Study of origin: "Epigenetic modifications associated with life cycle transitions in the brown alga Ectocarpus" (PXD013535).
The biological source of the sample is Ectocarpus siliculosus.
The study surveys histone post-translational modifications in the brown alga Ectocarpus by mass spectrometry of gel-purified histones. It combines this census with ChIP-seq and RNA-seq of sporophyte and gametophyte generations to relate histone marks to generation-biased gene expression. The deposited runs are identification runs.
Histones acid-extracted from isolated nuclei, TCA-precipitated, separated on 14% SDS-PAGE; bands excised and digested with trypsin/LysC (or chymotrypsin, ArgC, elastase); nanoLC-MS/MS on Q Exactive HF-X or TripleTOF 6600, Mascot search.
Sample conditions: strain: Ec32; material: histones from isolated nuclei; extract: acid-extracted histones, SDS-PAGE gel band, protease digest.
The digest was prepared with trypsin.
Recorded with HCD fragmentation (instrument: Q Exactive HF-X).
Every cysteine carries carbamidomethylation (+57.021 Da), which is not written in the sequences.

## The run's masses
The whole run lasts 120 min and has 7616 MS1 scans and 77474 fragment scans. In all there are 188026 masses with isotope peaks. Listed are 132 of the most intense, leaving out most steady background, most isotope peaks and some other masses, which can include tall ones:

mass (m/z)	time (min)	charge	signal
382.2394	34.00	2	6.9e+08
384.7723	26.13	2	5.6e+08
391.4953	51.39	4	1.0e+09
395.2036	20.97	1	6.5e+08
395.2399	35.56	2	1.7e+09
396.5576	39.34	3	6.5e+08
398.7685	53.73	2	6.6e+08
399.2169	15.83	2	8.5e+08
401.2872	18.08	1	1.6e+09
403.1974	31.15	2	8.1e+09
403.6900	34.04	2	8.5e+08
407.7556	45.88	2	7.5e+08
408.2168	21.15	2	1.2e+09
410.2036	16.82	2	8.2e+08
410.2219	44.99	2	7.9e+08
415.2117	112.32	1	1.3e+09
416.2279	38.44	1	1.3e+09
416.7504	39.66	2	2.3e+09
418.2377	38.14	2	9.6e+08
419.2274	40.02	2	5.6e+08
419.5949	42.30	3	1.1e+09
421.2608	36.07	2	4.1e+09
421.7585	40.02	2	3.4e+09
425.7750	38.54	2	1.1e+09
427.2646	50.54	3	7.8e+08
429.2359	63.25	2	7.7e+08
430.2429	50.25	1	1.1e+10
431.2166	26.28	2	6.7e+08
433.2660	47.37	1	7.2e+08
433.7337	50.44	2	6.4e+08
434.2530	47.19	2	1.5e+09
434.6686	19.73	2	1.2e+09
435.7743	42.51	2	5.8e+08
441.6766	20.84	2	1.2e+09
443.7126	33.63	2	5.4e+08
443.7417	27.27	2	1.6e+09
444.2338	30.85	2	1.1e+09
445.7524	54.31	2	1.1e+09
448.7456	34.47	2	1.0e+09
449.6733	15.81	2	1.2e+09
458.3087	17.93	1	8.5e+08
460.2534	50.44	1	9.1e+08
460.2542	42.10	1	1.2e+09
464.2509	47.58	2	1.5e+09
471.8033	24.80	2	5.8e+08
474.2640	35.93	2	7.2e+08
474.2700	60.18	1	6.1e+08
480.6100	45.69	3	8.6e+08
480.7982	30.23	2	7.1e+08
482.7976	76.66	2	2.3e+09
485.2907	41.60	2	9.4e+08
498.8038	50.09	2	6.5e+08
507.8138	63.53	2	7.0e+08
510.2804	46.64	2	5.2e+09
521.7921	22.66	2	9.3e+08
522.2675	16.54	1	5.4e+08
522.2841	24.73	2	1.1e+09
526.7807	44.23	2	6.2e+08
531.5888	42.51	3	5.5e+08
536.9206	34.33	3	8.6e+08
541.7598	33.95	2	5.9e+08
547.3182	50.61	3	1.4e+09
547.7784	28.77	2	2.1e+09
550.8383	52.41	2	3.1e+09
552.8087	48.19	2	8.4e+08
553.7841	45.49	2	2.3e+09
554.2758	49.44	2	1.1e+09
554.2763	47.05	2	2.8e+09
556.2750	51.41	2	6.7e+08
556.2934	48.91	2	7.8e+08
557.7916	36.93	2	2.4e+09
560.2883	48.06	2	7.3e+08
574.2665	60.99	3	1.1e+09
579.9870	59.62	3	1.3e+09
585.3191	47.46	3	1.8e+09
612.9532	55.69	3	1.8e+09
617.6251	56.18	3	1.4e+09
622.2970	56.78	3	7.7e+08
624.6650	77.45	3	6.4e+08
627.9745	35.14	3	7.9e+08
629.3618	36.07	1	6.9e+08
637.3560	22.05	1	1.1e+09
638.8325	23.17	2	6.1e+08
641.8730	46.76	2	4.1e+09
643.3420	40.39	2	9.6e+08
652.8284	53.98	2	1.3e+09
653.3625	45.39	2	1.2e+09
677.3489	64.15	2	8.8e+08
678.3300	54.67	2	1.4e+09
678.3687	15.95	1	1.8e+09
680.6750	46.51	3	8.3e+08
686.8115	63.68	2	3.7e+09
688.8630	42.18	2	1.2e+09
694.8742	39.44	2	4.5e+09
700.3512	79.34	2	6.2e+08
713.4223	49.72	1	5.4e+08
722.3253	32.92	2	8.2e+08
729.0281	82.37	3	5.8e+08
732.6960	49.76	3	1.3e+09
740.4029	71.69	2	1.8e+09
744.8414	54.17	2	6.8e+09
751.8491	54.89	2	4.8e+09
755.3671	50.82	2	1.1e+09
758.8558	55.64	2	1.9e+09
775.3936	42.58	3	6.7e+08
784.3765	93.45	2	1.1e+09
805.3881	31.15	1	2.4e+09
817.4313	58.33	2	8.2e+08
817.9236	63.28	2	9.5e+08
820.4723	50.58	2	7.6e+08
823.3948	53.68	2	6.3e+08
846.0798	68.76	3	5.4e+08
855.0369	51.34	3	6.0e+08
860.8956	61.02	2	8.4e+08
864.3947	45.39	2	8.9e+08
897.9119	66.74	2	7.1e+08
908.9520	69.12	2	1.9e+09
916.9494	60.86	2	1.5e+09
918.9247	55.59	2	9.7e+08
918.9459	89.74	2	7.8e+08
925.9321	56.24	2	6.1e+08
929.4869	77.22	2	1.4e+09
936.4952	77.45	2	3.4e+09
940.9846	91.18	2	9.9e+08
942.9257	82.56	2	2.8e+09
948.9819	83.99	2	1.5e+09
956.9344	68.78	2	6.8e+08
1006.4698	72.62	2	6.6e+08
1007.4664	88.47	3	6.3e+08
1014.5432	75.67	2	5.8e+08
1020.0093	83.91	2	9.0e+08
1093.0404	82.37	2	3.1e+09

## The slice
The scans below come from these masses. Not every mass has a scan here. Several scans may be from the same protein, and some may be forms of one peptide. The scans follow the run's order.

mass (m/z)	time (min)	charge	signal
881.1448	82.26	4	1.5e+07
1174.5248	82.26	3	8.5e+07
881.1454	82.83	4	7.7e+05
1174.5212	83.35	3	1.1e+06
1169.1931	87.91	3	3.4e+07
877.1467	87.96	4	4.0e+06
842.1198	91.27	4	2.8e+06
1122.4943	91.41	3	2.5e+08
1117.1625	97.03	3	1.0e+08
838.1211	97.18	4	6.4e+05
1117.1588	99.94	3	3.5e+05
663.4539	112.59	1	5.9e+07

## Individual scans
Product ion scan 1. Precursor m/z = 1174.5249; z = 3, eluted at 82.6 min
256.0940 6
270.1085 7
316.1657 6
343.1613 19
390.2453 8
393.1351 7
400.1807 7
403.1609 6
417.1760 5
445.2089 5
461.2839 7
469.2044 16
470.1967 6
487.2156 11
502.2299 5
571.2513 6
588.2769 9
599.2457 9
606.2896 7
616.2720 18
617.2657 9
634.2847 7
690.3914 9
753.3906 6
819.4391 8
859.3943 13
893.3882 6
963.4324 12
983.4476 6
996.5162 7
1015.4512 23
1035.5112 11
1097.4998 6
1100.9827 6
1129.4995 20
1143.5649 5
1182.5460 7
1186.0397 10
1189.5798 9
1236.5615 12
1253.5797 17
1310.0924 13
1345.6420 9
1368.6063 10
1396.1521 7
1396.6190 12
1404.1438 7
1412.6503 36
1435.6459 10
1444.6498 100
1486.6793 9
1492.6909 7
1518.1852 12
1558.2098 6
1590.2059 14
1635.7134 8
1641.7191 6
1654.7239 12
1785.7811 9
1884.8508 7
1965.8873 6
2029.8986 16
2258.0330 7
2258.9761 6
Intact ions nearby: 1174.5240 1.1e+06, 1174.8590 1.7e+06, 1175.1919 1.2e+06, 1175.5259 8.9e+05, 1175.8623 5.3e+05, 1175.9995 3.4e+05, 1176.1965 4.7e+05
Putative peptide: NVEGSFPGDFTLGGNPFGSSWDAM[Oxidation]SEETQASKR
Posterior probability: 0.99
Peak assignments:
256.0940 6 none
270.1085 7 internal-PGD
316.1657 6 none
343.1613 19 b3
390.2453 8 y3
393.1351 7 none
400.1807 7 b4
403.1609 6 none
417.1760 5 internal-FPGD
445.2089 5 none
461.2839 7 y4
469.2044 16 b5-H2O
470.1967 6 none
487.2156 11 b5
502.2299 5 none
571.2513 6 none
588.2769 9 none
599.2457 9 none
606.2896 7 a6
616.2720 18 b6-H2O
617.2657 9 none
634.2847 7 b6
690.3914 9 y6
753.3906 6 none
819.4391 8 y7
859.3943 13 none
893.3882 6 y16(2+)
963.4324 12 none
983.4476 6 y18-CH4SO(2+)
996.5162 7 none
1015.4512 23 y18(2+)
1035.5112 11 y9
1097.4998 6 y21-CH4SO(2+)
1100.9827 6 y20(2+)
1129.4995 20 y21(2+)
1143.5649 5 none
1182.5460 7 y10
1186.0397 10 y22(2+)
1189.5798 9 y11-CH4SO
1236.5615 12 y23(2+)
1253.5797 17 y11
1310.0924 13 y24(2+)
1345.6420 9 none
1368.6063 10 y12
1396.1521 7 none
1396.6190 12 none
1404.1438 7 none
1412.6503 36 y27-CH4SO(2+)
1435.6459 10 y27-H2O(2+)
1444.6498 100 y27(2+)
1486.6793 9 none
1492.6909 7 none
1518.1852 12 y28(2+)
1558.2098 6 y30-CH4SO(2+)
1590.2059 14 y30(2+)
1635.7134 8 none
1641.7191 6 y14
1654.7239 12 y31(2+)
1785.7811 9 y16
1884.8508 7 none
1965.8873 6 y18-CH4SO
2029.8986 16 y18
2258.0330 7 none
2258.9761 6 none

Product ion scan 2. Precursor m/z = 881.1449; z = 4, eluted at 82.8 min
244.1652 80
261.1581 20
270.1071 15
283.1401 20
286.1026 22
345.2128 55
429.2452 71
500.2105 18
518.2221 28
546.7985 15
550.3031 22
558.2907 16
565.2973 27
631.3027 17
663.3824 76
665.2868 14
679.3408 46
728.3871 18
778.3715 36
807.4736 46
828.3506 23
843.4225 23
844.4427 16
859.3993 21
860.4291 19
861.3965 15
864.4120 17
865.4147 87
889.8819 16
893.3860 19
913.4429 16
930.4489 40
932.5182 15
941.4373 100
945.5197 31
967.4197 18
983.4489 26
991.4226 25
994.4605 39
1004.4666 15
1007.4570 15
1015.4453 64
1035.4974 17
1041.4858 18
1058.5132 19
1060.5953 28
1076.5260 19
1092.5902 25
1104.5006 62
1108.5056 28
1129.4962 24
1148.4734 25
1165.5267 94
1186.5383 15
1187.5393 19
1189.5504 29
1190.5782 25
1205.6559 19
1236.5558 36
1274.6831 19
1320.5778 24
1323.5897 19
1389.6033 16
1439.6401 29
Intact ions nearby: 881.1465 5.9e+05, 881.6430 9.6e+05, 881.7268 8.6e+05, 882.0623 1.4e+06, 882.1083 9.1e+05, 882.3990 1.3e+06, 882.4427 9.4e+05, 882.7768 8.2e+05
Same neutral mass as scan 1, at another charge and at about the same time. The peaks in common include that scan's y9, y16(2+), y18(2+), y21(2+) and y23(2+).
Putative peptide: NVEGSFPGDFTLGGNPFGSSWDAM[Oxidation]SEETQASKR
Posterior probability: 0.60
Peak assignments:
244.1652 80 none
261.1581 20 none
270.1071 15 none
283.1401 20 none
286.1026 22 none
345.2128 55 none
429.2452 71 none
500.2105 18 none
518.2221 28 none
546.7985 15 none
550.3031 22 none
558.2907 16 none
565.2973 27 none
631.3027 17 none
663.3824 76 none
665.2868 14 none
679.3408 46 none
728.3871 18 none
778.3715 36 none
807.4736 46 none
828.3506 23 none
843.4225 23 none
844.4427 16 none
859.3993 21 none
860.4291 19 none
861.3965 15 none
864.4120 17 none
865.4147 87 none
889.8819 16 none
893.3860 19 y16(2+)
913.4429 16 none
930.4489 40 none
932.5182 15 none
941.4373 100 none
945.5197 31 none
967.4197 18 none
983.4489 26 y18-CH4SO(2+)
991.4226 25 none
994.4605 39 none
1004.4666 15 none
1007.4570 15 none
1015.4453 64 y18(2+)
1035.4974 17 y9
1041.4858 18 none
1058.5132 19 none
1060.5953 28 none
1076.5260 19 none
1092.5902 25 none
1104.5006 62 none
1108.5056 28 none
1129.4962 24 y21(2+)
1148.4734 25 none
1165.5267 94 none
1186.5383 15 none
1187.5393 19 none
1189.5504 29 none
1190.5782 25 none
1205.6559 19 none
1236.5558 36 y23(2+)
1274.6831 19 none
1320.5778 24 none
1323.5897 19 none
1389.6033 16 none
1439.6401 29 none
Looks chimeric with: IPFTGDFYYTDSAGNEWNGYTPK [z=3] - y2 244.17, y3 345.21, y5 565.30, b6 631.30, y6 679.34, b7 778.37, y7 865.41, b8 941.44, y8 994.46, b9 1104.50, y9 1108.51, y10 1165.53, b11 1320.58, y12 1323.59

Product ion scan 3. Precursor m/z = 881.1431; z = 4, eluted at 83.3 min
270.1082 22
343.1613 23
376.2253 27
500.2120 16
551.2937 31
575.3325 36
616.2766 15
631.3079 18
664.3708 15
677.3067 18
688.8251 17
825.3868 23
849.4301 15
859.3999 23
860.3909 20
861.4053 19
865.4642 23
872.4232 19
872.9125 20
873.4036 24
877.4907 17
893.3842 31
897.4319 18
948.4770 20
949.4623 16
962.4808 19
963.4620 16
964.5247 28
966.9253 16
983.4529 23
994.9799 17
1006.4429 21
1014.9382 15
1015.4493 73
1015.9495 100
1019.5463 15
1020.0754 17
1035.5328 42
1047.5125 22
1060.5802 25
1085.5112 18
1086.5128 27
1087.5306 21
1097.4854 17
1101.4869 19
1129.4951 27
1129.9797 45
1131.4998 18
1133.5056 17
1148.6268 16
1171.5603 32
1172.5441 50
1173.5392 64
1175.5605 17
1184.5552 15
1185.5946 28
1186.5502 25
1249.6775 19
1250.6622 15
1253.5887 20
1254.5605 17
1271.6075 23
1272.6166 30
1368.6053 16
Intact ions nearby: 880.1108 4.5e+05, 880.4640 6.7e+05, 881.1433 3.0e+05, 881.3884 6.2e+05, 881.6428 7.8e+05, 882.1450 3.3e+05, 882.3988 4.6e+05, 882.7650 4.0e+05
The same neutral mass as scan 1, in a different charge state. Recurring here: that scan's b3, y11, y12, y16(2+), y18(2+) and y21(2+).
Putative peptide: NVEGSFPGDFTLGGNPFGSSWDAM[Oxidation]SEETQASKR
Posterior probability: 0.90
Peak assignments:
270.1082 22 none
343.1613 23 b3
376.2253 27 none
500.2120 16 none
551.2937 31 none
575.3325 36 none
616.2766 15 b6-H2O
631.3079 18 none
664.3708 15 none
677.3067 18 y18(3+)
688.8251 17 none
825.3868 23 none
849.4301 15 none
859.3999 23 none
860.3909 20 none
861.4053 19 none
865.4642 23 none
872.4232 19 none
872.9125 20 none
873.4036 24 none
877.4907 17 none
893.3842 31 y16(2+)
897.4319 18 none
948.4770 20 y8
949.4623 16 none
962.4808 19 none
963.4620 16 none
964.5247 28 none
966.9253 16 y17(2+)
983.4529 23 y18-CH4SO(2+)
994.9799 17 none
1006.4429 21 y18-H2O(2+)
1014.9382 15 none
1015.4493 73 y18(2+)
1015.9495 100 y18(2+)+i
1019.5463 15 none
1020.0754 17 none
1035.5328 42 none
1047.5125 22 none
1060.5802 25 none
1085.5112 18 none
1086.5128 27 none
1087.5306 21 none
1097.4854 17 none
1101.4869 19 none
1129.4951 27 y21(2+)
1129.9797 45 none
1131.4998 18 none
1133.5056 17 b11-H2O
1148.6268 16 none
1171.5603 32 none
1172.5441 50 none
1173.5392 64 none
1175.5605 17 none
1184.5552 15 none
1185.5946 28 none
1186.5502 25 none
1249.6775 19 none
1250.6622 15 none
1253.5887 20 y11
1254.5605 17 none
1271.6075 23 none
1272.6166 30 none
1368.6053 16 y12

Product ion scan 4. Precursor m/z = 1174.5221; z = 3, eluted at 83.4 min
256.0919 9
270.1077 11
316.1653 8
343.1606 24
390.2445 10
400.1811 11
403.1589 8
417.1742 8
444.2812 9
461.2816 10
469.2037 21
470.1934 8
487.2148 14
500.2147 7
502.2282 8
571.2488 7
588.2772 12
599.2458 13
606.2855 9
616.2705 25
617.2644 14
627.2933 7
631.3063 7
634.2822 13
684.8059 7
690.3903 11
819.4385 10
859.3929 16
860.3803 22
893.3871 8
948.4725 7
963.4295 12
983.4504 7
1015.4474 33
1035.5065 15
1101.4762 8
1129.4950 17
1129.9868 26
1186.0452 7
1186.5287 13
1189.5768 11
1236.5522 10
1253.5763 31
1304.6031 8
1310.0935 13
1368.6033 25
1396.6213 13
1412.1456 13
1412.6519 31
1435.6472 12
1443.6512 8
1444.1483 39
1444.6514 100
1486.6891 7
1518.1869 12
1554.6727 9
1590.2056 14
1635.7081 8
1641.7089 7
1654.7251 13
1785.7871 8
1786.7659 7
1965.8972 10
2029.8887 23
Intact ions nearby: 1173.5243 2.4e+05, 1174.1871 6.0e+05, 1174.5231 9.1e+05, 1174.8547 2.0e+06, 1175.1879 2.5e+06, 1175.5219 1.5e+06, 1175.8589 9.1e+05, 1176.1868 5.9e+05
The same neutral mass as scan 3, in a different charge state and at about the same time. Shared peaks include that scan's b3, y8, y11, y12, y16(2+), y18(2+) and y21(2+).
Putative peptide: NVEGSFPGDFTLGGNPFGSSWDAM[Oxidation]SEETQASKR
Posterior probability: 0.99
Peak assignments:
256.0919 9 none
270.1077 11 internal-PGD
316.1653 8 none
343.1606 24 b3
390.2445 10 y3
400.1811 11 b4
403.1589 8 none
417.1742 8 internal-FPGD
444.2812 9 none
461.2816 10 y4
469.2037 21 b5-H2O
470.1934 8 b5-NH3
487.2148 14 b5
500.2147 7 none
502.2282 8 none
571.2488 7 none
588.2772 12 none
599.2458 13 none
606.2855 9 a6
616.2705 25 b6-H2O
617.2644 14 none
627.2933 7 y11(2+)
631.3063 7 internal-PGDFTL
634.2822 13 b6
684.8059 7 y12(2+)
690.3903 11 y6
819.4385 10 y7
859.3929 16 none
860.3803 22 none
893.3871 8 y16(2+)
948.4725 7 y8
963.4295 12 none
983.4504 7 y18-CH4SO(2+)
1015.4474 33 y18(2+)
1035.5065 15 y9
1101.4762 8 none
1129.4950 17 y21(2+)
1129.9868 26 y21(2+)+i
1186.0452 7 y22(2+)
1186.5287 13 none
1189.5768 11 y11-CH4SO
1236.5522 10 y23(2+)
1253.5763 31 y11
1304.6031 8 y12-CH4SO
1310.0935 13 y24(2+)
1368.6033 25 y12
1396.6213 13 none
1412.1456 13 none
1412.6519 31 none
1435.6472 12 y27-H2O(2+)
1443.6512 8 none
1444.1483 39 none
1444.6514 100 y27(2+)
1486.6891 7 none
1518.1869 12 y28(2+)
1554.6727 9 y13
1590.2056 14 y30(2+)
1635.7081 8 none
1641.7089 7 y14
1654.7251 13 y31(2+)
1785.7871 8 y16
1786.7659 7 none
1965.8972 10 y18-CH4SO
2029.8887 23 y18

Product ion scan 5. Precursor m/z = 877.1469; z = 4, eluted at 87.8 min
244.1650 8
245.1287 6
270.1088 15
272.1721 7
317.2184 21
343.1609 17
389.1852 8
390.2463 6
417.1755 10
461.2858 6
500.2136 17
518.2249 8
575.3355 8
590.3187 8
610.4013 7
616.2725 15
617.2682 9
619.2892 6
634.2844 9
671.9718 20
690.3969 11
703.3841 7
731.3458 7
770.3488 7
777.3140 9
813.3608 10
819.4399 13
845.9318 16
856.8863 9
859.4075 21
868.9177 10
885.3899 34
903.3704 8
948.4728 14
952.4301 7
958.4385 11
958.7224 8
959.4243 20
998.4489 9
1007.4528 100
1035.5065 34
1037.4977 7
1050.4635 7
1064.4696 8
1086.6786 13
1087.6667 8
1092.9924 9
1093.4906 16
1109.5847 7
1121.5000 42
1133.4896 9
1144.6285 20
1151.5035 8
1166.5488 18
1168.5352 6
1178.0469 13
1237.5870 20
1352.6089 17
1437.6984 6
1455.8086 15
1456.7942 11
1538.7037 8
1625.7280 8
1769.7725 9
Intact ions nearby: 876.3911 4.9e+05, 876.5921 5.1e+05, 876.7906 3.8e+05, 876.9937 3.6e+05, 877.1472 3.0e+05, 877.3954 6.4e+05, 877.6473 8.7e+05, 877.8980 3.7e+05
Relative to scan 3, this peptide measures about 15.98 Da lighter. Shared peaks include that scan's b3 and y8. Shifted by that mass, divided by the ion's charge: scan 3's y11 to 1237.59, y12 to 1352.61, y16(2+) to 885.39, y18(2+) to 1007.45, y18(3+) to 671.97.
Putative peptide: NVEGSFPGDFTLGGNPFGSSWDAMSEETQASKR
Posterior probability: 0.99
Peak assignments:
244.1650 8 none
245.1287 6 internal-FP
270.1088 15 internal-PGD
272.1721 7 none
317.2184 21 none
343.1609 17 b3
389.1852 8 internal-GSFP
390.2463 6 y3
417.1755 10 internal-FPGD
461.2858 6 y4
500.2136 17 none
518.2249 8 internal-PGDFT
575.3355 8 none
590.3187 8 none
610.4013 7 none
616.2725 15 b6-H2O
617.2682 9 b6-NH3
619.2892 6 y11(2+)
634.2844 9 b6
671.9718 20 y18(3+)
690.3969 11 y6
703.3841 7 none
731.3458 7 b7
770.3488 7 b8-H2O
777.3140 9 none
813.3608 10 y14(2+)
819.4399 13 y7
845.9318 16 none
856.8863 9 y15(2+)
859.4075 21 none
868.9177 10 none
885.3899 34 y16(2+)
903.3704 8 b9
948.4728 14 y8
952.4301 7 none
958.4385 11 none
958.7224 8 none
959.4243 20 none
998.4489 9 y18-H2O(2+)
1007.4528 100 y18(2+)
1035.5065 34 y9
1037.4977 7 none
1050.4635 7 b10
1064.4696 8 y19(2+)
1086.6786 13 none
1087.6667 8 none
1092.9924 9 y20(2+)
1093.4906 16 y20(2+)+i
1109.5847 7 none
1121.5000 42 y21(2+)
1133.4896 9 b11-H2O
1144.6285 20 none
1151.5035 8 b11
1166.5488 18 y10
1168.5352 6 none
1178.0469 13 y22(2+)
1237.5870 20 y11
1352.6089 17 y12
1437.6984 6 none
1455.8086 15 none
1456.7942 11 none
1538.7037 8 y13
1625.7280 8 y14
1769.7725 9 y16

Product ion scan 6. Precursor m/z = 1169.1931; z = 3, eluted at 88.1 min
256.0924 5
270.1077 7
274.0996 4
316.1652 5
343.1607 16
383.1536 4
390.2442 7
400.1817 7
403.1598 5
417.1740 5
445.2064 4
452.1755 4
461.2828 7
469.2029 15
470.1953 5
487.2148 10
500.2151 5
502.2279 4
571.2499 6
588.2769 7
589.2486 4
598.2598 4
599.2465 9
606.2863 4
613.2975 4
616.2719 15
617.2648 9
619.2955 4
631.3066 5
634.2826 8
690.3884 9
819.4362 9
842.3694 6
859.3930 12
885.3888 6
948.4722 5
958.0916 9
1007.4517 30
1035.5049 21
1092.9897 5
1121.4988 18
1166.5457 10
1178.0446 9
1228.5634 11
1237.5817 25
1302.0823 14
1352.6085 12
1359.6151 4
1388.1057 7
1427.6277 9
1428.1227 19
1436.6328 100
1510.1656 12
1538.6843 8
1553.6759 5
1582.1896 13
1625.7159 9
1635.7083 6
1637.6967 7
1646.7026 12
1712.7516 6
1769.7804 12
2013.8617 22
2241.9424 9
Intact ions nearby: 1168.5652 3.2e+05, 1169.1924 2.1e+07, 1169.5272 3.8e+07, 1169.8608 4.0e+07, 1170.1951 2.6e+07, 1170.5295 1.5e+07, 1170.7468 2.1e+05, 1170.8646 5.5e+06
Same neutral mass as scan 5, at another charge and at about the same time. The peaks in common include scan 5's y13, y14, y16, y16(2+), y18(2+), y20(2+), y21(2+) and y22(2+).
Putative peptide: NVEGSFPGDFTLGGNPFGSSWDAMSEETQASKR
Posterior probability: 0.99
Peak assignments:
256.0924 5 none
270.1077 7 internal-PGD
274.0996 4 none
316.1652 5 none
343.1607 16 b3
383.1536 4 b4-NH3
390.2442 7 y3
400.1817 7 b4
403.1598 5 none
417.1740 5 internal-FPGD
445.2064 4 none
452.1755 4 none
461.2828 7 y4
469.2029 15 b5-H2O
470.1953 5 b5-NH3
487.2148 10 b5
500.2151 5 none
502.2279 4 none
571.2499 6 none
588.2769 7 none
589.2486 4 none
598.2598 4 none
599.2465 9 none
606.2863 4 a6
613.2975 4 none
616.2719 15 b6-H2O
617.2648 9 b6-NH3
619.2955 4 y11(2+)
631.3066 5 internal-PGDFTL
634.2826 8 b6
690.3884 9 y6
819.4362 9 y7
842.3694 6 none
859.3930 12 none
885.3888 6 y16(2+)
948.4722 5 y8
958.0916 9 none
1007.4517 30 y18(2+)
1035.5049 21 y9
1092.9897 5 y20(2+)
1121.4988 18 y21(2+)
1166.5457 10 y10
1178.0446 9 y22(2+)
1228.5634 11 y23(2+)
1237.5817 25 y11
1302.0823 14 y24(2+)
1352.6085 12 y12
1359.6151 4 y25(2+)
1388.1057 7 y26(2+)
1427.6277 9 y27-H2O(2+)
1428.1227 19 y27-NH3(2+)
1436.6328 100 y27(2+)
1510.1656 12 y28(2+)
1538.6843 8 y13
1553.6759 5 y29(2+)
1582.1896 13 y30(2+)
1625.7159 9 y14
1635.7083 6 none
1637.6967 7 y31-H2O(2+)
1646.7026 12 y31(2+)
1712.7516 6 y15
1769.7804 12 y16
2013.8617 22 none
2241.9424 9 none

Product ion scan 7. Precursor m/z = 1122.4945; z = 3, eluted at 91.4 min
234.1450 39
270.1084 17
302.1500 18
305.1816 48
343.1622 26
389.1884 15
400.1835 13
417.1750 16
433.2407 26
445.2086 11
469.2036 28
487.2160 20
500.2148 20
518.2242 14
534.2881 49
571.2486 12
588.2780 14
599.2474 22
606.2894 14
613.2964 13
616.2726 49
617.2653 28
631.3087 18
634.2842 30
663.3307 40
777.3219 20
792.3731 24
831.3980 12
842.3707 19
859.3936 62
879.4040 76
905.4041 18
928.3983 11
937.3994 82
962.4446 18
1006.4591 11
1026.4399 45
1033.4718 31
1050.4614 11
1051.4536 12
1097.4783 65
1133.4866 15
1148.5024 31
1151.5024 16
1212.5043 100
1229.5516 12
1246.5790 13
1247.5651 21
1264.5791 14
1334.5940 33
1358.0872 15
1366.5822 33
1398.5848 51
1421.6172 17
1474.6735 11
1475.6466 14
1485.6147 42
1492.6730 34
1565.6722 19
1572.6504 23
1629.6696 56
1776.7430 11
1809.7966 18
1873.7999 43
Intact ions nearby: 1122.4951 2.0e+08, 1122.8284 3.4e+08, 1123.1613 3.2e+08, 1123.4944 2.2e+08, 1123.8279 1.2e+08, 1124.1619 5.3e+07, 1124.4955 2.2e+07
Compared with scan 3, this peptide measures about 156.08 Da lighter. Recurring here: that scan's b3. Moved by the same mass, divided by the ion's charge: that scan's y12 to 1212.50 (y11 here), y18(2+) to 937.40 (y17(2+) here).
Putative peptide: NVEGSFPGDFTLGGNPFGSSWDAM[Oxidation]SEETQASK
Posterior probability: 0.99
Peak assignments:
234.1450 39 y2
270.1084 17 internal-PGD
302.1500 18 internal-FPG
305.1816 48 y3
343.1622 26 b3
389.1884 15 none
400.1835 13 b4
417.1750 16 internal-FPGD
433.2407 26 y4
445.2086 11 none
469.2036 28 b5-H2O
487.2160 20 b5
500.2148 20 none
518.2242 14 internal-PGDFT
534.2881 49 y5
571.2486 12 none
588.2780 14 none
599.2474 22 none
606.2894 14 a6
613.2964 13 none
616.2726 49 b6-H2O
617.2653 28 none
631.3087 18 internal-PGDFTL
634.2842 30 b6
663.3307 40 y6
777.3219 20 none
792.3731 24 y7
831.3980 12 none
842.3707 19 none
859.3936 62 none
879.4040 76 y8
905.4041 18 y17-CH4SO(2+)
928.3983 11 y17-H2O(2+)
937.3994 82 y17(2+)
962.4446 18 y9-CH4SO
1006.4591 11 none
1026.4399 45 y9
1033.4718 31 none
1050.4614 11 b10
1051.4536 12 y30(3+)
1097.4783 65 y10
1133.4866 15 b11-H2O
1148.5024 31 y11-CH4SO
1151.5024 16 b11
1212.5043 100 y11
1229.5516 12 none
1246.5790 13 b12-H2O
1247.5651 21 b12-NH3
1264.5791 14 b12
1334.5940 33 y12-CH4SO
1358.0872 15 y26-NH3(2+)
1366.5822 33 y26(2+)
1398.5848 51 y12
1421.6172 17 y13-CH4SO
1474.6735 11 b15-H2O
1475.6466 14 b15-NH3
1485.6147 42 y13
1492.6730 34 b15
1565.6722 19 y15-CH4SO
1572.6504 23 y14
1629.6696 56 y15
1776.7430 11 y16
1809.7966 18 y17-CH4SO
1873.7999 43 y17

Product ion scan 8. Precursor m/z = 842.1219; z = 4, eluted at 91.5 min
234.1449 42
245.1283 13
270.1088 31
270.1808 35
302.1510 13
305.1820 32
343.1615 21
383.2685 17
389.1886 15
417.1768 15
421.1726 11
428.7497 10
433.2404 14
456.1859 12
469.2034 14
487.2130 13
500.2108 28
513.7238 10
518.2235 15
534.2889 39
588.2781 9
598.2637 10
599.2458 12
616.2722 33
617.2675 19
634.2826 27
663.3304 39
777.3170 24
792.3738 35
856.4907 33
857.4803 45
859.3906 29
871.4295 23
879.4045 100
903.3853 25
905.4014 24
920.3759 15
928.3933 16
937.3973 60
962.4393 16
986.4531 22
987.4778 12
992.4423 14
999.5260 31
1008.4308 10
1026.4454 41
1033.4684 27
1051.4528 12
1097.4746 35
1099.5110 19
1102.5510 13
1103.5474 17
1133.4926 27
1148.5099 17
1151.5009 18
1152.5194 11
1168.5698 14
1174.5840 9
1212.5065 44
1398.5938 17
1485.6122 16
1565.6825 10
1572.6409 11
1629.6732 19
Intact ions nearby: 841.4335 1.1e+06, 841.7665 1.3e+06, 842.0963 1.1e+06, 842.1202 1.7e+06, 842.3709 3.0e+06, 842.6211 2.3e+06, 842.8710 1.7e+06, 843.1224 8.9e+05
Same neutral mass as scan 7, at another charge and at about the same time. Shared peaks include scan 7's y9, y10, y11, y12, y13, y14, y15 and y17(2+).
Putative peptide: NVEGSFPGDFTLGGNPFGSSWDAM[Oxidation]SEETQASK
Posterior probability: 0.99
Peak assignments:
234.1449 42 y2
245.1283 13 internal-FP
270.1088 31 internal-PGD
270.1808 35 none
302.1510 13 internal-FPG
305.1820 32 y3
343.1615 21 b3
383.2685 17 none
389.1886 15 none
417.1768 15 internal-FPGD
421.1726 11 internal-EGSF
428.7497 10 none
433.2404 14 y4
456.1859 12 none
469.2034 14 b5-H2O
487.2130 13 b5
500.2108 28 none
513.7238 10 y9(2+)
518.2235 15 internal-PGDFT
534.2889 39 y5
588.2781 9 none
598.2637 10 none
599.2458 12 none
616.2722 33 b6-H2O
617.2675 19 none
634.2826 27 b6
663.3304 39 y6
777.3170 24 none
792.3738 35 y7
856.4907 33 none
857.4803 45 none
859.3906 29 none
871.4295 23 none
879.4045 100 y8
903.3853 25 b9
905.4014 24 y17-CH4SO(2+)
920.3759 15 none
928.3933 16 y17-H2O(2+)
937.3973 60 y17(2+)
962.4393 16 y9-CH4SO
986.4531 22 none
987.4778 12 none
992.4423 14 none
999.5260 31 none
1008.4308 10 y9-H2O
1026.4454 41 y9
1033.4684 27 none
1051.4528 12 none
1097.4746 35 y10
1099.5110 19 none
1102.5510 13 none
1103.5474 17 none
1133.4926 27 b11-H2O
1148.5099 17 y11-CH4SO
1151.5009 18 b11
1152.5194 11 none
1168.5698 14 none
1174.5840 9 none
1212.5065 44 y11
1398.5938 17 y12
1485.6122 16 y13
1565.6825 10 none
1572.6409 11 y14
1629.6732 19 y15

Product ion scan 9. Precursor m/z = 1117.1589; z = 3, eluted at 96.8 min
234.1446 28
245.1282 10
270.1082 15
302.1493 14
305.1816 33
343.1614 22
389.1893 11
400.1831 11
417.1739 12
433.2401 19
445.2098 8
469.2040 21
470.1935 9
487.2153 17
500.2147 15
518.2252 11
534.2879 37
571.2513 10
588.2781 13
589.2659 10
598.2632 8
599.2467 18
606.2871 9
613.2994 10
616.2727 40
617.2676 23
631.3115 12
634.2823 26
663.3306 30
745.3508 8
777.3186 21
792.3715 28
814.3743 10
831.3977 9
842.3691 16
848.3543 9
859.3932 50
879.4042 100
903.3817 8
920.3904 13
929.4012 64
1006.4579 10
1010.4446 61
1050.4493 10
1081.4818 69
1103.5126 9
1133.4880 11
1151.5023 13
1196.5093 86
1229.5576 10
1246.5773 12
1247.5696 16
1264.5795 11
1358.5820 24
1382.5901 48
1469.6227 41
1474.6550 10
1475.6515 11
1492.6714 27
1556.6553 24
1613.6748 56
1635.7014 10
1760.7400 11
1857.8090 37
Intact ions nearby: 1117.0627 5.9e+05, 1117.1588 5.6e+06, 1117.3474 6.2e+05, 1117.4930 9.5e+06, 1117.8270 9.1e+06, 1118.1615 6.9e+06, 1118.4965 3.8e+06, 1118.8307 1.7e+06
Against scan 8, this peptide measures about 16.00 Da lighter. The peaks in common include scan 8's b11, y2, y3, y4, y5, y6, y7 and y8. Shifted by that mass: that scan's y9 to 1010.44, y10 to 1081.48, y11 to 1196.51, y12 to 1382.59, y13 to 1469.62.
Putative peptide: NVEGSFPGDFTLGGNPFGSSWDAMSEETQASK
Posterior probability: 0.99
Peak assignments:
234.1446 28 y2
245.1282 10 internal-FP
270.1082 15 internal-PGD
302.1493 14 internal-FPG
305.1816 33 y3
343.1614 22 b3
389.1893 11 none
400.1831 11 b4
417.1739 12 internal-FPGD
433.2401 19 y4
445.2098 8 none
469.2040 21 b5-H2O
470.1935 9 none
487.2153 17 b5
500.2147 15 none
518.2252 11 internal-PGDFT
534.2879 37 y5
571.2513 10 none
588.2781 13 none
589.2659 10 none
598.2632 8 none
599.2467 18 none
606.2871 9 a6
613.2994 10 none
616.2727 40 b6-H2O
617.2676 23 none
631.3115 12 internal-PGDFTL
634.2823 26 b6
663.3306 30 y6
745.3508 8 none
777.3186 21 none
792.3715 28 y7
814.3743 10 none
831.3977 9 none
842.3691 16 none
848.3543 9 none
859.3932 50 none
879.4042 100 y8
903.3817 8 b9
920.3904 13 y17-H2O(2+)
929.4012 64 y17(2+)
1006.4579 10 none
1010.4446 61 y9
1050.4493 10 b10
1081.4818 69 y10
1103.5126 9 none
1133.4880 11 b11-H2O
1151.5023 13 b11
1196.5093 86 y11
1229.5576 10 none
1246.5773 12 b12-H2O
1247.5696 16 none
1264.5795 11 b12
1358.5820 24 none
1382.5901 48 y12
1469.6227 41 y13
1474.6550 10 b15-H2O
1475.6515 11 y28(2+)
1492.6714 27 b15
1556.6553 24 y14
1613.6748 56 y15
1635.7014 10 none
1760.7400 11 y16
1857.8090 37 y17

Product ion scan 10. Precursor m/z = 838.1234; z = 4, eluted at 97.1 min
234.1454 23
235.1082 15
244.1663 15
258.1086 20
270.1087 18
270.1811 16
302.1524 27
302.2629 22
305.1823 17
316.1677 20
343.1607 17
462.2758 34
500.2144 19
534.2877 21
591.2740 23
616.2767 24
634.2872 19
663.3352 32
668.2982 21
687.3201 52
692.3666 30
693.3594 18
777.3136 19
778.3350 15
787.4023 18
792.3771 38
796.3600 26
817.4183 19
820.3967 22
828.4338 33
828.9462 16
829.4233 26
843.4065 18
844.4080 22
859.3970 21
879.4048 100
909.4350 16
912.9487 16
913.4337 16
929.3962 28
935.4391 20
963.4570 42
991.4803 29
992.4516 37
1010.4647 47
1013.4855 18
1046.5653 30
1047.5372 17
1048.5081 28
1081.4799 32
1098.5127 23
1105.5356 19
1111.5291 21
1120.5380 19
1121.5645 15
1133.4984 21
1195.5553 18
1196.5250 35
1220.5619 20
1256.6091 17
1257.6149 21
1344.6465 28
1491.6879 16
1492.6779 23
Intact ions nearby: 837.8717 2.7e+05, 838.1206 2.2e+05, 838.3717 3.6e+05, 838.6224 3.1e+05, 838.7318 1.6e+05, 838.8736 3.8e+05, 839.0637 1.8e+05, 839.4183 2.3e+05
The same neutral mass as scan 9, at another charge and at about the same time. Shared peaks include that scan's y5, y6, y7, y8, y9, y10, y11 and y17(2+).
Putative peptide: NVEGSFPGDFTLGGNPFGSSWDAMSEETQASK
Posterior probability: 0.90
Peak assignments:
234.1454 23 y2
235.1082 15 none
244.1663 15 none
258.1086 20 none
270.1087 18 internal-PGD
270.1811 16 none
302.1524 27 internal-FPG
302.2629 22 none
305.1823 17 y3
316.1677 20 none
343.1607 17 b3
462.2758 34 none
500.2144 19 none
534.2877 21 y5
591.2740 23 none
616.2767 24 b6-H2O
634.2872 19 b6
663.3352 32 y6
668.2982 21 none
687.3201 52 none
692.3666 30 none
693.3594 18 none
777.3136 19 none
778.3350 15 none
787.4023 18 none
792.3771 38 y7
796.3600 26 none
817.4183 19 none
820.3967 22 none
828.4338 33 none
828.9462 16 none
829.4233 26 none
843.4065 18 none
844.4080 22 none
859.3970 21 none
879.4048 100 y8
909.4350 16 none
912.9487 16 none
913.4337 16 none
929.3962 28 y17(2+)
935.4391 20 none
963.4570 42 none
991.4803 29 none
992.4516 37 y9-H2O
1010.4647 47 y9
1013.4855 18 none
1046.5653 30 none
1047.5372 17 none
1048.5081 28 none
1081.4799 32 y10
1098.5127 23 none
1105.5356 19 none
1111.5291 21 none
1120.5380 19 none
1121.5645 15 none
1133.4984 21 b11-H2O
1195.5553 18 none
1196.5250 35 y11
1220.5619 20 none
1256.6091 17 none
1257.6149 21 none
1344.6465 28 none
1491.6879 16 none
1492.6779 23 b15

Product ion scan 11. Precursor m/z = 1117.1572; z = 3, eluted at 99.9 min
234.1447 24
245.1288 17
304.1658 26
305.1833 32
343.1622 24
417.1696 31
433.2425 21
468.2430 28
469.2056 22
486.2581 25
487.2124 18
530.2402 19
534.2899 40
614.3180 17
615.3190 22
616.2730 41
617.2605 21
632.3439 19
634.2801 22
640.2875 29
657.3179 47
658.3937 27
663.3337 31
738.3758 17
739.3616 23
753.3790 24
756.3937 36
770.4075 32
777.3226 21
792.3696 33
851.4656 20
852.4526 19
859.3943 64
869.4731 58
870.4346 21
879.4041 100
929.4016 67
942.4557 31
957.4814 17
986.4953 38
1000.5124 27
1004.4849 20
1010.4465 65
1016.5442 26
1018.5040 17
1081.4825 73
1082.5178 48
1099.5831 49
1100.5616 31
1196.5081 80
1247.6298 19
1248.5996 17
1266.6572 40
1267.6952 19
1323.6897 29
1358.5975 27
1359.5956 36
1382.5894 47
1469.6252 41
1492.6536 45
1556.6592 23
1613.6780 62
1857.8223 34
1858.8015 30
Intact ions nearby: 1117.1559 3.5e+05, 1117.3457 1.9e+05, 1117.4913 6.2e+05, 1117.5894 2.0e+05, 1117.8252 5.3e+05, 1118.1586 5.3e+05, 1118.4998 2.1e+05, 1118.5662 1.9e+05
The same precursor as scan 9, but 3 min later. The peaks in common include that scan's y10, y11, y12, y13, y14, y15, y17 and y17(2+).
Putative peptide: NVEGSFPGDFTLGGNPFGSSWDAMSEETQASK
Posterior probability: 0.99
Peak assignments:
234.1447 24 y2
245.1288 17 internal-FP
304.1658 26 none
305.1833 32 y3
343.1622 24 b3
417.1696 31 none
433.2425 21 y4
468.2430 28 none
469.2056 22 b5-H2O
486.2581 25 none
487.2124 18 b5
530.2402 19 none
534.2899 40 y5
614.3180 17 none
615.3190 22 none
616.2730 41 b6-H2O
617.2605 21 b6-NH3
632.3439 19 none
634.2801 22 b6
640.2875 29 none
657.3179 47 none
658.3937 27 none
663.3337 31 y6
738.3758 17 none
739.3616 23 none
753.3790 24 none
756.3937 36 none
770.4075 32 none
777.3226 21 none
792.3696 33 y7
851.4656 20 none
852.4526 19 none
859.3943 64 none
869.4731 58 none
870.4346 21 none
879.4041 100 y8
929.4016 67 y17(2+)
942.4557 31 none
957.4814 17 none
986.4953 38 none
1000.5124 27 none
1004.4849 20 none
1010.4465 65 y9
1016.5442 26 none
1018.5040 17 none
1081.4825 73 y10
1082.5178 48 none
1099.5831 49 none
1100.5616 31 none
1196.5081 80 y11
1247.6298 19 none
1248.5996 17 none
1266.6572 40 none
1267.6952 19 none
1323.6897 29 none
1358.5975 27 y26(2+)
1359.5956 36 none
1382.5894 47 y12
1469.6252 41 y13
1492.6536 45 b15
1556.6592 23 y14
1613.6780 62 y15
1857.8223 34 y17
1858.8015 30 none

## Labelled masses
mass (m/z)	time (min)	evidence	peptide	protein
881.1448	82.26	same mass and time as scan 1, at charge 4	NVEGSFPGDFTLGGNPFGSSWDAM[Oxidation]SEETQASKR	LHCP48
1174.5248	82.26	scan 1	NVEGSFPGDFTLGGNPFGSSWDAM[Oxidation]SEETQASKR	LHCP48
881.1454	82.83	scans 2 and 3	NVEGSFPGDFTLGGNPFGSSWDAM[Oxidation]SEETQASKR	LHCP48
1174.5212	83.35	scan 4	NVEGSFPGDFTLGGNPFGSSWDAM[Oxidation]SEETQASKR	LHCP48
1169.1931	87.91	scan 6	NVEGSFPGDFTLGGNPFGSSWDAMSEETQASKR	LHCP48
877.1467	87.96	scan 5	NVEGSFPGDFTLGGNPFGSSWDAMSEETQASKR	LHCP48
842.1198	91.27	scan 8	NVEGSFPGDFTLGGNPFGSSWDAM[Oxidation]SEETQASK	LHCP48
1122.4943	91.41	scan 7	NVEGSFPGDFTLGGNPFGSSWDAM[Oxidation]SEETQASK	LHCP48
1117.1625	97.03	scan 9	NVEGSFPGDFTLGGNPFGSSWDAMSEETQASK	LHCP48
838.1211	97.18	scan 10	NVEGSFPGDFTLGGNPFGSSWDAMSEETQASK	LHCP48
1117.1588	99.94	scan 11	NVEGSFPGDFTLGGNPFGSSWDAMSEETQASK	LHCP48
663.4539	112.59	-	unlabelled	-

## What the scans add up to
- Scans 1, 3, 4, 5, 6, 7, 8, 9, 10 and 11: 2 peptides of Light harvesting complex protein (LHCP48, D8LNK6). These scans cover residues 145-177 of its 377 residues. Scan 2 may belong here too.